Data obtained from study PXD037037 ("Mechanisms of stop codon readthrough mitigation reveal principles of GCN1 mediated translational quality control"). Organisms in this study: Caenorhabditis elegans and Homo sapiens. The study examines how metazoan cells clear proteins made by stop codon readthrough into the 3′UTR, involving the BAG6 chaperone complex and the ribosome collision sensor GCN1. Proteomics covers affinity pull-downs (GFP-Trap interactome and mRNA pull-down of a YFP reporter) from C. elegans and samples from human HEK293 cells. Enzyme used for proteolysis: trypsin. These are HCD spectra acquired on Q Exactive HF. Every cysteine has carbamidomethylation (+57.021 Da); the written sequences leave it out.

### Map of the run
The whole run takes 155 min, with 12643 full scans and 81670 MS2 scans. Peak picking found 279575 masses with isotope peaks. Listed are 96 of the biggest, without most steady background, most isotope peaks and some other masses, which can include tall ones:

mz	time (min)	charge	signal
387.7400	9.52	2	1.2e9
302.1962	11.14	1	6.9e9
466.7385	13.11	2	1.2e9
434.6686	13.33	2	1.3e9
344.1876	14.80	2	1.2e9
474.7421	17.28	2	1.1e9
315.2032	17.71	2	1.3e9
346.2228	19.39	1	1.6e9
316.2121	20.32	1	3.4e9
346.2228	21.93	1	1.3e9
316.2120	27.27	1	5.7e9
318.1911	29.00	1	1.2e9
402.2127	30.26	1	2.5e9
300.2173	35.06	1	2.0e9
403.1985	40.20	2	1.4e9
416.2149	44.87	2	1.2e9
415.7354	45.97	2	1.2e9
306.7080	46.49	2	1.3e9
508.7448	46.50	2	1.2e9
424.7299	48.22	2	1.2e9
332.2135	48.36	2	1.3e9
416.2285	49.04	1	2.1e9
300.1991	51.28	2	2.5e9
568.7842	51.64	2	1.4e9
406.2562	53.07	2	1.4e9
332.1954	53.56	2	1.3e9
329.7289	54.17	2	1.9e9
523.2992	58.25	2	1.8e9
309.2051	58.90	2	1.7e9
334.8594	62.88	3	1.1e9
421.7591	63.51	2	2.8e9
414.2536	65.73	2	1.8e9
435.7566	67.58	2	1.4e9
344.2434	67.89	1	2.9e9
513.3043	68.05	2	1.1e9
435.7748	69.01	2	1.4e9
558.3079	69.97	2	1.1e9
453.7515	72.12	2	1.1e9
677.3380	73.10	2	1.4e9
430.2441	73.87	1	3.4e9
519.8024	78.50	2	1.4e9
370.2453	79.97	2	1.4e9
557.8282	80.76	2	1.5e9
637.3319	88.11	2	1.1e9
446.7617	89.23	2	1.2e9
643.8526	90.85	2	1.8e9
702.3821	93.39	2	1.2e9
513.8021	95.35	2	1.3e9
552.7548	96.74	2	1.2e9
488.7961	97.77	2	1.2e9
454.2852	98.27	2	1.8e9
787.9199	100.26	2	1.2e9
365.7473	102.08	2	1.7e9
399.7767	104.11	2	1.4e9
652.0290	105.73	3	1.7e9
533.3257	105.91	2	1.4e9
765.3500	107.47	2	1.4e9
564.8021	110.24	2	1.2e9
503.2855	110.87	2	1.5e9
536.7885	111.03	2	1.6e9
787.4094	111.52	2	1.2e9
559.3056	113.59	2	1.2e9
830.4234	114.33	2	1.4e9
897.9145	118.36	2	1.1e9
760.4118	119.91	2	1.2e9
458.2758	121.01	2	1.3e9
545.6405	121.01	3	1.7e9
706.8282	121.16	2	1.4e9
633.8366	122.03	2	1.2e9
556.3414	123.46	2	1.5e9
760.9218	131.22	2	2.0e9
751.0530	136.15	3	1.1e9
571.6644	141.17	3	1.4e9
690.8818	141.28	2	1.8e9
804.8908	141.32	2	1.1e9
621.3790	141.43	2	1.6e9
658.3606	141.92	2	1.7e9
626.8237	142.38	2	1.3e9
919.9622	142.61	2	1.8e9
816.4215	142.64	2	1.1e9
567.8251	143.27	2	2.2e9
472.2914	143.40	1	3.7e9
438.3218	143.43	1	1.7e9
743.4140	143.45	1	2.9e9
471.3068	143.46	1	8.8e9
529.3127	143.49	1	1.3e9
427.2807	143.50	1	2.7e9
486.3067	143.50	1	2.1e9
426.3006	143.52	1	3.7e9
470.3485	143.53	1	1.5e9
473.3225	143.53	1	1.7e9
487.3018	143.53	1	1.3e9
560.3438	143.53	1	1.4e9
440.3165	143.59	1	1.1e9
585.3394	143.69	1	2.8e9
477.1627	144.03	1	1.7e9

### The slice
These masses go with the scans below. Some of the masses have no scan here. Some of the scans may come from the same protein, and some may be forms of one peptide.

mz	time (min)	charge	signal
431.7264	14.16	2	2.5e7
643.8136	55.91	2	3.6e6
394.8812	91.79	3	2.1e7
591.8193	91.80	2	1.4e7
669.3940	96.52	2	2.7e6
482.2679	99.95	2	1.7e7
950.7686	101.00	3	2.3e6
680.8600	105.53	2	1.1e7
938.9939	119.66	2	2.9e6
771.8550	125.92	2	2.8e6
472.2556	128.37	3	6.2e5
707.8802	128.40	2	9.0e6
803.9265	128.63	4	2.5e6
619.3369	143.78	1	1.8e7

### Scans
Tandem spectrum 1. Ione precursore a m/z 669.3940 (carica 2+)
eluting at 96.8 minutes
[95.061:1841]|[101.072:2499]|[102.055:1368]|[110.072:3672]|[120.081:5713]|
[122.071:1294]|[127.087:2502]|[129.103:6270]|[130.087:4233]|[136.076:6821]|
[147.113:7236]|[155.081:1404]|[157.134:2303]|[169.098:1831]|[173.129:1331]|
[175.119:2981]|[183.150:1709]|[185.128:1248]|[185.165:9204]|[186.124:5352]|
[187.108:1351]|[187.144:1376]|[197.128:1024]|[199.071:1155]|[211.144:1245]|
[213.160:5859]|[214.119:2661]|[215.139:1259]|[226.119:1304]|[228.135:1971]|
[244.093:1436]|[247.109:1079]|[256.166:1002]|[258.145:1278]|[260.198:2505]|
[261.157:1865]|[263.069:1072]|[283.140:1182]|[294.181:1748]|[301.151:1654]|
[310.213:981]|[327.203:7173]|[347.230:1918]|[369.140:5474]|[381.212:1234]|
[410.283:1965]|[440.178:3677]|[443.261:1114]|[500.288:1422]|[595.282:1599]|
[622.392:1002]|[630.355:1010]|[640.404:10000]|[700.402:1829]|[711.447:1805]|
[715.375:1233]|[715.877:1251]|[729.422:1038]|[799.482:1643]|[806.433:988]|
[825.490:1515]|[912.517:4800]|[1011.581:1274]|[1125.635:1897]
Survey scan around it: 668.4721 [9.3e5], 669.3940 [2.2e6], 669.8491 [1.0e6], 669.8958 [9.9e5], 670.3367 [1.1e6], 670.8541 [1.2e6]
Peptide call: VINVSNAPPVSLK
Confidence: 99%
Protein: Alpha,alpha-trehalose-phosphate synthase [UDP-forming] 2 (tps-2, O45380)
Matched peaks:
* 147.11 = y1
* 260.20 = y2
* 347.23 = y3
* 640.40 = y6
* 711.45 = y7
* 825.49 = y8
* 912.52 = y9
* 1011.58 = y10
* 1125.64 = y11
* 213.16 = b2
* 327.20 = b3
* 129.10 = y1-H2O
* 130.09 = y1-NH3
* 622.39 = y6-H2O
* 185.17 = a2
* 283.14 = int. NAP
* 294.18 = int. PPV
* 301.15 = int. NVS
* 381.21 = int. PPVS

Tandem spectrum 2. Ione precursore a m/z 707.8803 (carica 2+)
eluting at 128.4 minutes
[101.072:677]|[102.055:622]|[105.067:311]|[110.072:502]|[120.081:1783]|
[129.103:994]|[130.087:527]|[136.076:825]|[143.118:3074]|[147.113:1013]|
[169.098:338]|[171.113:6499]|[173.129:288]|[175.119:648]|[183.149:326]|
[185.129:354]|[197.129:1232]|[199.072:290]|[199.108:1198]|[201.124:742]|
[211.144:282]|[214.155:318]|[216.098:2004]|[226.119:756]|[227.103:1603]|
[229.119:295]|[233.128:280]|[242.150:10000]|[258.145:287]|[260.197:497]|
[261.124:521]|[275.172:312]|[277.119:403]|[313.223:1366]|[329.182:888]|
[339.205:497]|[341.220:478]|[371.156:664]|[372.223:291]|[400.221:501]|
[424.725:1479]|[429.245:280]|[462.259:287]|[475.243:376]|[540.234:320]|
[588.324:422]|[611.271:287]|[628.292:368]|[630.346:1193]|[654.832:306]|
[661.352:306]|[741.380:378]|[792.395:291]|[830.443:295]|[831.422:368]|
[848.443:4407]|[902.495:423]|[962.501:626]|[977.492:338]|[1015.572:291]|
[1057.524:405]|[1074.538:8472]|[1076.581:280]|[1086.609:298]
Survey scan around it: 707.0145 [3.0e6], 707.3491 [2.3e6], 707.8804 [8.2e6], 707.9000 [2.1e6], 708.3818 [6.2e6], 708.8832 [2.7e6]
Peptide call: AVAVPEPYINWR
Confidence: 99%
Protein: Basement membrane proteoglycan (unc-52, Q06561)
Matched peaks:
* 175.12 = y1
* 475.24 = y3
* 588.32 = y4
* 848.44 = y6
* 424.73 = y6 2+
* 977.49 = y7
* 1074.54 = y8
* 171.11 = b2
* 242.15 = b3
* 341.22 = b4
* 831.42 = y6-NH3
* 143.12 = a2
* 214.16 = a3
* 313.22 = a4
* 197.13 = int. VP
* 199.11 = int. PE-CO
* 227.10 = int. PE
* 233.13 = int. PY-CO
* 261.12 = int. PY
* 102.06 = imm E
* 136.08 = imm Y

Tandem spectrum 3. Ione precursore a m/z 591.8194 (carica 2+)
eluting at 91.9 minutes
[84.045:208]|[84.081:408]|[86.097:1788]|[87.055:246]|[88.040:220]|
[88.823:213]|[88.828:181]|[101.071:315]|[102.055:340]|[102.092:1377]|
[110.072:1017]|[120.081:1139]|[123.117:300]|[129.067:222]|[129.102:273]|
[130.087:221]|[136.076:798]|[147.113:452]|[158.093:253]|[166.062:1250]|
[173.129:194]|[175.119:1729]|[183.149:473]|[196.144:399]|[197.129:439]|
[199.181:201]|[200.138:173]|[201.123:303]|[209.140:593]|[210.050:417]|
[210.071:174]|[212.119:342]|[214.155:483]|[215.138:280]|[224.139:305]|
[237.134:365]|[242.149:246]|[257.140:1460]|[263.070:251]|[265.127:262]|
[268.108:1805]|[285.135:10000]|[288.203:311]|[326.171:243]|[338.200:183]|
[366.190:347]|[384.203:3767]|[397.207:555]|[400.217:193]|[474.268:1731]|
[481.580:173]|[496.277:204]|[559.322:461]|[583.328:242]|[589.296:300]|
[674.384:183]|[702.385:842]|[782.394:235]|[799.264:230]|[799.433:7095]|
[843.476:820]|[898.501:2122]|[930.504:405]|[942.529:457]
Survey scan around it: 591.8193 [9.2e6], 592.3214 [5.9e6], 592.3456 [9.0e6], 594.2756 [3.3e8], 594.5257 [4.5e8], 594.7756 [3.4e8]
Peptide call: FHVPLDAVER
Confidence: 99%
Protein: Endonuclease G, mitochondrial (cps-6, Q95NM6)
Matched peaks:
* 175.12 = y1
* 474.27 = y4
* 589.30 = y5
* 702.39 = y6
* 799.43 = y7
* 400.22 = y7 2+
* 898.50 = y8
* 285.14 = b2
* 384.20 = b3
* 158.09 = y1-NH3
* 366.19 = b3-H2O
* 257.14 = a2
* 197.13 = int. VP
* 209.14 = int. HV-CO
* 237.13 = int. HV
* 326.17 = int. PLD
* 397.21 = int. PLDA
* 496.28 = int. PLDAV
* 84.05 = imm E-H2O
* 86.10 = imm L/I
* 88.04 = imm D
* 102.06 = imm E
* 110.07 = imm H
* 120.08 = imm F

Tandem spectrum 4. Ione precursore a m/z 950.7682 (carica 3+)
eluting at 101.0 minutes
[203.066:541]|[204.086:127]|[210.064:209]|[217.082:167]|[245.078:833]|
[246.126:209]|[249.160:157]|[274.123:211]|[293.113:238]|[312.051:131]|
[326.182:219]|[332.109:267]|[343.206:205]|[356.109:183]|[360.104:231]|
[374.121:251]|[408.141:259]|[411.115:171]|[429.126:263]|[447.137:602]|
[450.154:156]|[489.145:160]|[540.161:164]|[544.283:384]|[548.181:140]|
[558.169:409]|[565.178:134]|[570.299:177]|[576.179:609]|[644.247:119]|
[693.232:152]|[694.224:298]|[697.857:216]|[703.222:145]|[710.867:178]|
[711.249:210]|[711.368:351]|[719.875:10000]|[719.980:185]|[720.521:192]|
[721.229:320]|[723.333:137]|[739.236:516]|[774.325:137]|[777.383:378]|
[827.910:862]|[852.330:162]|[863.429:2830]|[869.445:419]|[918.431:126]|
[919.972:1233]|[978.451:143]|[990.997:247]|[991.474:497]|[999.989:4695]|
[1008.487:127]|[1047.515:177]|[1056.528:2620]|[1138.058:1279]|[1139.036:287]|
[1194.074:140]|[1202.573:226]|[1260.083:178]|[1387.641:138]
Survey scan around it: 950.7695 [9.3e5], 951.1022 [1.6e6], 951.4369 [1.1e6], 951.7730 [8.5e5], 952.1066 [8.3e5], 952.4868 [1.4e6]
Peptide call: SDEDEYICIATDPTTNRPVESNPAR
Confidence: 99%
Protein: Basement membrane proteoglycan (unc-52, Q06561)
Matched peaks:
* 343.21 = y3
* 544.28 = y5
* 869.45 = y8
* 570.30 = y10 2+
* 719.88 = y13 2+
* 777.38 = y14 2+
* 827.91 = y15 2+
* 863.43 = y16 2+
* 919.97 = y17 2+
* 999.99 = y18 2+
* 1056.53 = y19 2+
* 1138.06 = y20 2+
* 1202.57 = y21 2+
* 1260.08 = y22 2+
* 203.07 = b2
* 332.11 = b3
* 447.14 = b4
* 576.18 = b5
* 739.24 = b6
* 852.33 = b7
* 326.18 = y3-NH3
* 710.87 = y13-H2O 2+
* 711.37 = y13-NH3 2+
* 991.47 = y18-NH3 2+
* 1047.52 = y19-H2O 2+
* 1194.07 = y21-NH3 2+
* 429.13 = b4-H2O
* 558.17 = b5-H2O
* 721.23 = b6-H2O
* 548.18 = a5
* 711.25 = a6
* 217.08 = int. TD
* 245.08 = int. DE
* 246.13 = int. IC-CO
* 274.12 = int. IC
* 293.11 = int. EY
* 356.11 = int. EDE-H2O
* 360.10 = int. DED
* 374.12 = int. EDE
* 408.14 = int. DEY
* 489.15 = int. DEDE

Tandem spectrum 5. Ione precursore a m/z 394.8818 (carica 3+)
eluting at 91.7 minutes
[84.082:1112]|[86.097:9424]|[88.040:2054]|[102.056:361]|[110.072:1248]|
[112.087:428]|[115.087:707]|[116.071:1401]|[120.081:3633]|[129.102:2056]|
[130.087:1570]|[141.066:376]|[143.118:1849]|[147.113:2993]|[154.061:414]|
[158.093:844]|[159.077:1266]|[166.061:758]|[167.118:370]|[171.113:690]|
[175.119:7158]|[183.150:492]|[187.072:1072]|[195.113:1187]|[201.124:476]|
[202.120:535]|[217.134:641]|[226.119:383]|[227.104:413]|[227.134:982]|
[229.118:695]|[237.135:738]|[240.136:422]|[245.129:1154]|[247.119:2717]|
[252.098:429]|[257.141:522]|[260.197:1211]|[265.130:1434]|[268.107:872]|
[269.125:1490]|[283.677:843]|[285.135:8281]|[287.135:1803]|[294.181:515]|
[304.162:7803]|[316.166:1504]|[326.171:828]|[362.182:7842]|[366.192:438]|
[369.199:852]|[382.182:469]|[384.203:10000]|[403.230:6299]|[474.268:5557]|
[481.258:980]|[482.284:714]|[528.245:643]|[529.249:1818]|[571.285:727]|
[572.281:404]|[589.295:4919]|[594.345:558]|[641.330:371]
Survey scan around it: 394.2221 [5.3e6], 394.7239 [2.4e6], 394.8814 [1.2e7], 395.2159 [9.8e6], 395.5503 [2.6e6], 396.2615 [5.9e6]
The same neutral mass as scan 3, in a different charge state and at about the same time. Shared peaks include scan 3's b2, b3, y1, y4 and y5.
Peptide call: FHVPLDAVER
Confidence: 99%
Protein: Endonuclease G, mitochondrial (cps-6, Q95NM6)
Matched peaks:
* 175.12 = y1
* 304.16 = y2
* 403.23 = y3
* 202.12 = y3 2+
* 474.27 = y4
* 589.30 = y5
* 285.14 = b2
* 384.20 = b3
* 481.26 = b4
* 594.35 = b5
* 158.09 = y1-NH3
* 287.14 = y2-NH3
* 571.29 = y5-H2O
* 366.19 = b3-H2O
* 257.14 = a2
* 143.12 = int. AV-CO
* 159.08 = int. DA-CO
* 171.11 = int. AV
* 187.07 = int. DA
* 201.12 = int. LD-CO
* 229.12 = int. LD
* 237.14 = int. HV
* 326.17 = int. PLD
* 86.10 = imm L/I
* 88.04 = imm D
* 102.06 = imm E
* 110.07 = imm H
* 112.09 = imm R-NH3
* 120.08 = imm F

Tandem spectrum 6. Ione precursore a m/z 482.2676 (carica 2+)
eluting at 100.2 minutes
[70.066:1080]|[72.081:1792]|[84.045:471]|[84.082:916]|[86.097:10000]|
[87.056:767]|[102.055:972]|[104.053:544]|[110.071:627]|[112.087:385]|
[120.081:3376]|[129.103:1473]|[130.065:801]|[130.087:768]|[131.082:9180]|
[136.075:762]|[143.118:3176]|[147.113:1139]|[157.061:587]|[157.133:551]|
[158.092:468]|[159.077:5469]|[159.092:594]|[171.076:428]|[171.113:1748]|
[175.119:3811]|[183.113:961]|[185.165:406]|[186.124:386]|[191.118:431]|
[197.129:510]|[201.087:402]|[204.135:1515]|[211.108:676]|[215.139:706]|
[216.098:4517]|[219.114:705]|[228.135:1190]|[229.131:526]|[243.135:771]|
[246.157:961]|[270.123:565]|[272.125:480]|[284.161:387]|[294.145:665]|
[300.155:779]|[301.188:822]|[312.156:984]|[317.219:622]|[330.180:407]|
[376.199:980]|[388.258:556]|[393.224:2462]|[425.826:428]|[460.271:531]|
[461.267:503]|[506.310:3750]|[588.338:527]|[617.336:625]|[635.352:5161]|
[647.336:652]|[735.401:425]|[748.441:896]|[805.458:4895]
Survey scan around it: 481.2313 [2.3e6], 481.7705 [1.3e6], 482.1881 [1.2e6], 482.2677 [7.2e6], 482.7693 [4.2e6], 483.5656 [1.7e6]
Peptide call: SAGLEIFAR
Confidence: 99%
Protein: Endonuclease G, mitochondrial (cps-6, Q95NM6)
Matched peaks:
* 175.12 = y1
* 246.16 = y2
* 393.22 = y3
* 506.31 = y4
* 635.35 = y5
* 748.44 = y6
* 805.46 = y7
* 159.08 = b2
* 216.10 = b3
* 158.09 = y1-NH3
* 229.13 = y2-NH3
* 376.20 = y3-NH3
* 617.34 = y5-H2O
* 131.08 = a2
* 143.12 = int. GL-CO
* 171.11 = int. GL
* 191.12 = int. FA-CO
* 215.14 = int. LE-CO
* 219.11 = int. FA
* 243.14 = int. LE
* 300.16 = int. GLE
* 84.05 = imm E-H2O
* 86.10 = imm L/I
* 102.06 = imm E
* 112.09 = imm R-NH3
* 120.08 = imm F

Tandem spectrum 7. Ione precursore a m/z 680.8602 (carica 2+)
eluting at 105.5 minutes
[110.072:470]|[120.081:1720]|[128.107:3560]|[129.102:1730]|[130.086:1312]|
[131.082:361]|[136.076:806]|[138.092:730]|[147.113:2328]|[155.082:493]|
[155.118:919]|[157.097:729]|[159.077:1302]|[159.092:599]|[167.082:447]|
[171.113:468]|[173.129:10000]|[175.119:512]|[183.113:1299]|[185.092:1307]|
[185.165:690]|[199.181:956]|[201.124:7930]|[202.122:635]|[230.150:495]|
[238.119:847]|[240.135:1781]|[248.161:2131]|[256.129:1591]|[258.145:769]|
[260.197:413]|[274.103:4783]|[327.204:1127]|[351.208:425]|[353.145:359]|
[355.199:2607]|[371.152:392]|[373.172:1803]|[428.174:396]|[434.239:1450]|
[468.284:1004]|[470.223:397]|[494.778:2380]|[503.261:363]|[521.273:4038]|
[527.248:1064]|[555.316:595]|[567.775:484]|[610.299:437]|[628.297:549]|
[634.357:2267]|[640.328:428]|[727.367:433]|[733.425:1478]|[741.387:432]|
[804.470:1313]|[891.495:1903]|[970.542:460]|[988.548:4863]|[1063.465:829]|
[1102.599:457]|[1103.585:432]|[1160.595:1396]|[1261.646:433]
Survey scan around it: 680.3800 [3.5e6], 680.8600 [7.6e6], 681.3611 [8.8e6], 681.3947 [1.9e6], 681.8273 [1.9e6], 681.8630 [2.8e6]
Peptide call: VTGDPSAVISWTK
Confidence: 99%
Protein: Basement membrane proteoglycan (unc-52, Q06561)
Matched peaks:
* 147.11 = y1
* 248.16 = y2
* 434.24 = y3
* 521.27 = y4
* 634.36 = y5
* 733.43 = y6
* 804.47 = y7
* 891.50 = y8
* 988.55 = y9
* 494.78 = y9 2+
* 1103.59 = y10
* 1160.60 = y11
* 1261.65 = y12
* 201.12 = b2
* 258.15 = b3
* 373.17 = b4
* 470.22 = b5
* 628.30 = b7
* 727.37 = b8
* 129.10 = y1-H2O
* 130.09 = y1-NH3
* 503.26 = y4-H2O
* 970.54 = y9-H2O
* 183.11 = b2-H2O
* 240.14 = b3-H2O
* 173.13 = a2
* 230.15 = a3
* 131.08 = int. TG-CO
* 157.10 = int. PS-CO
* 159.08 = int. TG
* 167.08 = int. PS-H2O
* 171.11 = int. AV
* 185.09 = int. PS
* 238.12 = int. PSA-H2O
* 256.13 = int. PSA
* 274.10 = int. TGD
* 355.20 = int. PSAV
* 468.28 = int. PSAVI
* 555.32 = int. PSAVIS
* 159.09 = imm W

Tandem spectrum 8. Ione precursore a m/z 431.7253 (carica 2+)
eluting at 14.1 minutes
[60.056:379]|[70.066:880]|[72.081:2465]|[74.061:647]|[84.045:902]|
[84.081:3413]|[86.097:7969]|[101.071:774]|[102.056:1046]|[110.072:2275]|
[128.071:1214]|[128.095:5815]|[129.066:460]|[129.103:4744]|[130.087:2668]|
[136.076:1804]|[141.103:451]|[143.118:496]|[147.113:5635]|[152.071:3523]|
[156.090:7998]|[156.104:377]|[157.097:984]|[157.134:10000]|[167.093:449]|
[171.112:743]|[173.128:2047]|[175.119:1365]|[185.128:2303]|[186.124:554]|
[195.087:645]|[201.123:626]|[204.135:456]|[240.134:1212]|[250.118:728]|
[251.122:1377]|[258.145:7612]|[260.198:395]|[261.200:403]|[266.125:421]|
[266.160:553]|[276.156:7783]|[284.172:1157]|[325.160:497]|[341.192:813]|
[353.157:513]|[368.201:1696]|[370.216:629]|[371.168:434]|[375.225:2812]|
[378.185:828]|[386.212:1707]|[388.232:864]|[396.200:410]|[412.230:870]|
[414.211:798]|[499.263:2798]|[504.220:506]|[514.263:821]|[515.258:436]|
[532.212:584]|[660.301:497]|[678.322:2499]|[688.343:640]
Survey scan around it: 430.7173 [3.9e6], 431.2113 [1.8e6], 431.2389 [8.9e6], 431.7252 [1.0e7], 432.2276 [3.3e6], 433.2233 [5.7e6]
Peptide call: no peptide assigned

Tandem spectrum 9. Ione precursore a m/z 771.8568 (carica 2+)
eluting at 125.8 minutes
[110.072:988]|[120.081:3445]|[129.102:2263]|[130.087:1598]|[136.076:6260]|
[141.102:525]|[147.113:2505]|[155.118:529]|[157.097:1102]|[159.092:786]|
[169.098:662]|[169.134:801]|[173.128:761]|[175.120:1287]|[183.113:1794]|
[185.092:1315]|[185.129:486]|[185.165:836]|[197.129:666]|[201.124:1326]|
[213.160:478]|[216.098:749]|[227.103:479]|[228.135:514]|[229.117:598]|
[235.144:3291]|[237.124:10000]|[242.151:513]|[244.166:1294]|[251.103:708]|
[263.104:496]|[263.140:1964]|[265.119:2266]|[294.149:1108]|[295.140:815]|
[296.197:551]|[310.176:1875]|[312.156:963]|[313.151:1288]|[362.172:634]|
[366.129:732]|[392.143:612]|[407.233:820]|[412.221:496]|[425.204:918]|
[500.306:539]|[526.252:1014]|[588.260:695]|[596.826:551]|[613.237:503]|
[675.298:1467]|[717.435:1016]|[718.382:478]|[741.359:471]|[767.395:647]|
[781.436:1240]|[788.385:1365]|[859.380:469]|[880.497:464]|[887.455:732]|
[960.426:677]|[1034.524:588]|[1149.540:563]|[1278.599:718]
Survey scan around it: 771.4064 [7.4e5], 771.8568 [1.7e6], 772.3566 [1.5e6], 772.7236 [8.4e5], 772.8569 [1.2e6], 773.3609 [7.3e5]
Peptide call: TYEDFVLSYDYK
Confidence: 99%
Protein: Endonuclease G, mitochondrial (cps-6, Q95NM6)
Matched peaks:
* 147.11 = y1
* 310.18 = y2
* 425.20 = y3
* 588.26 = y4
* 675.30 = y5
* 788.39 = y6
* 887.46 = y7
* 1034.52 = y8
* 1149.54 = y9
* 1278.60 = y10
* 265.12 = b2
* 129.10 = y1-H2O
* 130.09 = y1-NH3
* 237.12 = a2
* 173.13 = int. LS-CO
* 183.11 = int. LS-H2O
* 185.17 = int. VL-CO
* 201.12 = int. LS
* 213.16 = int. VL
* 251.10 = int. SY
* 263.10 = int. DF
* 362.17 = int. DFV
* 366.13 = int. SYD
* 392.14 = int. EDF
* 120.08 = imm F
* 136.08 = imm Y

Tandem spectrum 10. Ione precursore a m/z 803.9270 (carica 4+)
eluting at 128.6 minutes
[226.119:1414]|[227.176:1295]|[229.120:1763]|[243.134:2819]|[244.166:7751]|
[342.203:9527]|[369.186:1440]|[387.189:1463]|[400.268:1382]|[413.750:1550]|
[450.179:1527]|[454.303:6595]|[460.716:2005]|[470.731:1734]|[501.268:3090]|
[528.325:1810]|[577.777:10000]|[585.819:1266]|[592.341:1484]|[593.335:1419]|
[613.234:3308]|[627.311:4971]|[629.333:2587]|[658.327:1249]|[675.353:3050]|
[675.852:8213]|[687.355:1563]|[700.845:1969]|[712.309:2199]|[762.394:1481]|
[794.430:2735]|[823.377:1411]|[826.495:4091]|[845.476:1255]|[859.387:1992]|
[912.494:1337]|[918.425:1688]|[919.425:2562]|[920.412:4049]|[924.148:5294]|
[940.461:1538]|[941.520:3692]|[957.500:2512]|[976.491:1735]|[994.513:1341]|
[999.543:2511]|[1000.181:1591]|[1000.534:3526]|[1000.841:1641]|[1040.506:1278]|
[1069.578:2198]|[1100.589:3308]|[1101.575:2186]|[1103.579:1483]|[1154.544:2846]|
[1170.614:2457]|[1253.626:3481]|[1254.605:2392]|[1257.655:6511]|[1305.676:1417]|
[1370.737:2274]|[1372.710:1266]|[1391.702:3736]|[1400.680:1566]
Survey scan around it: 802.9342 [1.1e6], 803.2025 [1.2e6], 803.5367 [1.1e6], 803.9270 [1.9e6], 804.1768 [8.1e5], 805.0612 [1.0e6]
Peptide call: VLEVPQTERVNDVDVFLSTQDGQIQRPK via the M+2 peak
Confidence: 45%
Alternatives: VIEVPQTERVNDVDVFLSTQDGQIQRPK via the M+2 peak - 45%
I/L variants: identical fragment masses.
Protein: Nuclear protein localization protein 4 homolog 1 (npl-4.1, H2KYU6) (or a close relative)
Matched peaks (best match):
* 244.17 = y2
* 400.27 = y3
* 528.33 = y4
* 826.50 = y7
* 413.75 = y7 2+
* 941.52 = y8
* 1069.58 = y9
* 1170.61 = y10
* 585.82 = y10 2+
* 1257.66 = y11
* 629.33 = y11 2+
* 1370.74 = y12
* 687.36 = y18 3+
* 924.15 = y24 3+
* 1000.18 = y26 3+
* 342.20 = b3

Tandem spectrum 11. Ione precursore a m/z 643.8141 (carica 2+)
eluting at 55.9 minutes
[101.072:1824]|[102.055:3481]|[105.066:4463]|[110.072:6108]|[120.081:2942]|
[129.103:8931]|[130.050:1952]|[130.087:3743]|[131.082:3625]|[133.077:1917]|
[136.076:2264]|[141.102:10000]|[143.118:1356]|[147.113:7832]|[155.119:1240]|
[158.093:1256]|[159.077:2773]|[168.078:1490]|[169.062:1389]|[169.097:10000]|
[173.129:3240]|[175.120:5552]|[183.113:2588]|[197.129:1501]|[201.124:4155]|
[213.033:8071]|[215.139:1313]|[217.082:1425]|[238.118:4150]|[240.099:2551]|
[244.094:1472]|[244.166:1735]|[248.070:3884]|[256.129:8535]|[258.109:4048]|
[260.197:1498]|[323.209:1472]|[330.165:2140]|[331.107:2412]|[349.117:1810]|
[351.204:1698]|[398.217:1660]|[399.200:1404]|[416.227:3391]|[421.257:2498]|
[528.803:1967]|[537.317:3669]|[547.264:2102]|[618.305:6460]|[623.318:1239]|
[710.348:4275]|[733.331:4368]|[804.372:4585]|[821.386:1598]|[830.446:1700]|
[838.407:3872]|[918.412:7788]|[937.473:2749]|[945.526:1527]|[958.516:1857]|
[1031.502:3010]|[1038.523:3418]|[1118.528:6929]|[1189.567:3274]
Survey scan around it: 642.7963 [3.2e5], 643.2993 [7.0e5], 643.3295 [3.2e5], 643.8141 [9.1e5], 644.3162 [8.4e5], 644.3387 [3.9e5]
Peptide call: PASLNADAMGPSR
Confidence: 99%
Protein: Endonuclease G, mitochondrial (cps-6, Q95NM6)
Matched peaks:
* 175.12 = y1
* 416.23 = y4
* 547.26 = y5
* 618.31 = y6
* 733.33 = y7
* 804.37 = y8
* 918.41 = y9
* 1031.50 = y10
* 1118.53 = y11
* 1189.57 = y12
* 169.10 = b2
* 256.13 = b3
* 158.09 = y1-NH3
* 398.22 = y4-H2O
* 399.20 = y4-NH3
* 238.12 = b3-H2O
* 351.20 = b4-H2O
* 141.10 = a2
* 258.11 = int. ADA

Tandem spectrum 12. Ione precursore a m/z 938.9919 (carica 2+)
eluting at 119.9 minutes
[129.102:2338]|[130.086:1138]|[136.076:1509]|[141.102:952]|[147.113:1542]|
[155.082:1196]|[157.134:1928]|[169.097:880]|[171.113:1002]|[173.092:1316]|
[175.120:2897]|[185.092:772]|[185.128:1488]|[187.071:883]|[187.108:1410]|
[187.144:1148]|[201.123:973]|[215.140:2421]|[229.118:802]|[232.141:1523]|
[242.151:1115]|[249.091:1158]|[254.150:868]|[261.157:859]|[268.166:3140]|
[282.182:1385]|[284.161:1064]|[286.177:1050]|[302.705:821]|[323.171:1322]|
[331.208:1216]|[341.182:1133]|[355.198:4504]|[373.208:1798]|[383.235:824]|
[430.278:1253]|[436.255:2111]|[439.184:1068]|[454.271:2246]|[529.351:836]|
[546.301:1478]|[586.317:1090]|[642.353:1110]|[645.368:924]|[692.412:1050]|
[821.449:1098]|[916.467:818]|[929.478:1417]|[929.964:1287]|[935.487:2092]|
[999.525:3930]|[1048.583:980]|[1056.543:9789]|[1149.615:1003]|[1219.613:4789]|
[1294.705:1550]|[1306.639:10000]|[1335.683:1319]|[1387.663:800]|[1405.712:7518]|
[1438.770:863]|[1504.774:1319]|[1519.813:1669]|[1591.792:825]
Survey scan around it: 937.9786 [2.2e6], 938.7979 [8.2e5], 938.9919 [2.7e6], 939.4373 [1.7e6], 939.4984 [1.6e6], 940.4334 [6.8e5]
Peptide call: ATLSVVSYGPQEVSNGLR
Confidence: 99%
Protein: Basement membrane proteoglycan (unc-52, Q06561)
Matched peaks:
* 175.12 = y1
* 546.30 = y5
* 645.37 = y6
* 999.53 = y9
* 1056.54 = y10
* 1219.61 = y11
* 1306.64 = y12
* 1405.71 = y13
* 1504.77 = y14
* 1591.79 = y15
* 173.09 = b2
* 286.18 = b3
* 373.21 = b4
* 821.45 = b8
* 155.08 = b2-H2O
* 268.17 = b3-H2O
* 355.20 = b4-H2O
* 454.27 = b5-H2O
* 169.10 = int. SV-H2O
* 171.11 = int. GL
* 187.11 = int. SV
* 187.14 = int. TL-CO
* 201.12 = int. LS
* 215.14 = int. TL
* 229.12 = int. EV
* 136.08 = imm Y

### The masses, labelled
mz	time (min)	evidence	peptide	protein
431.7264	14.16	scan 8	not assigned	-
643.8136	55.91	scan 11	PASLNADAMGPSR	cps-6
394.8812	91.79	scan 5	FHVPLDAVER	cps-6
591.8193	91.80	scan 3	FHVPLDAVER	cps-6
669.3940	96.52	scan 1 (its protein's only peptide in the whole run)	VINVSNAPPVSLK	tps-2 (rests on one peptide)
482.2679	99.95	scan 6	SAGLEIFAR	cps-6
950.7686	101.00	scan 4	SDEDEYICIATDPTTNRPVESNPAR	unc-52
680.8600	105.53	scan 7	VTGDPSAVISWTK	unc-52
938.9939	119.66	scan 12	ATLSVVSYGPQEVSNGLR	unc-52
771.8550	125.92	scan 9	TYEDFVLSYDYK	cps-6
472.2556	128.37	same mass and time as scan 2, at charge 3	AVAVPEPYINWR	unc-52
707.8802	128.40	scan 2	AVAVPEPYINWR	unc-52
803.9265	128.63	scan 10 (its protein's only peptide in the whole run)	VLEVPQTERVNDVDVFLSTQDGQIQRPK via the M+2 peak (I or L uncertain)	npl-4.1 (or a close relative) (rests on one peptide)
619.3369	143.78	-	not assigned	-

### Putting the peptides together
- Scans 2, 4, 7 and 12: 4 peptides of Basement membrane proteoglycan (unc-52, Q06561). These scans cover residues 127-144, 295-306, 1566-1590 and 2376-2388 of its 3375 residues.
- Scans 3, 5, 6, 9 and 11: 4 peptides of Endonuclease G, mitochondrial (cps-6, Q95NM6). These scans cover residues 53-65, 82-93 and 271-289 of its 308 residues.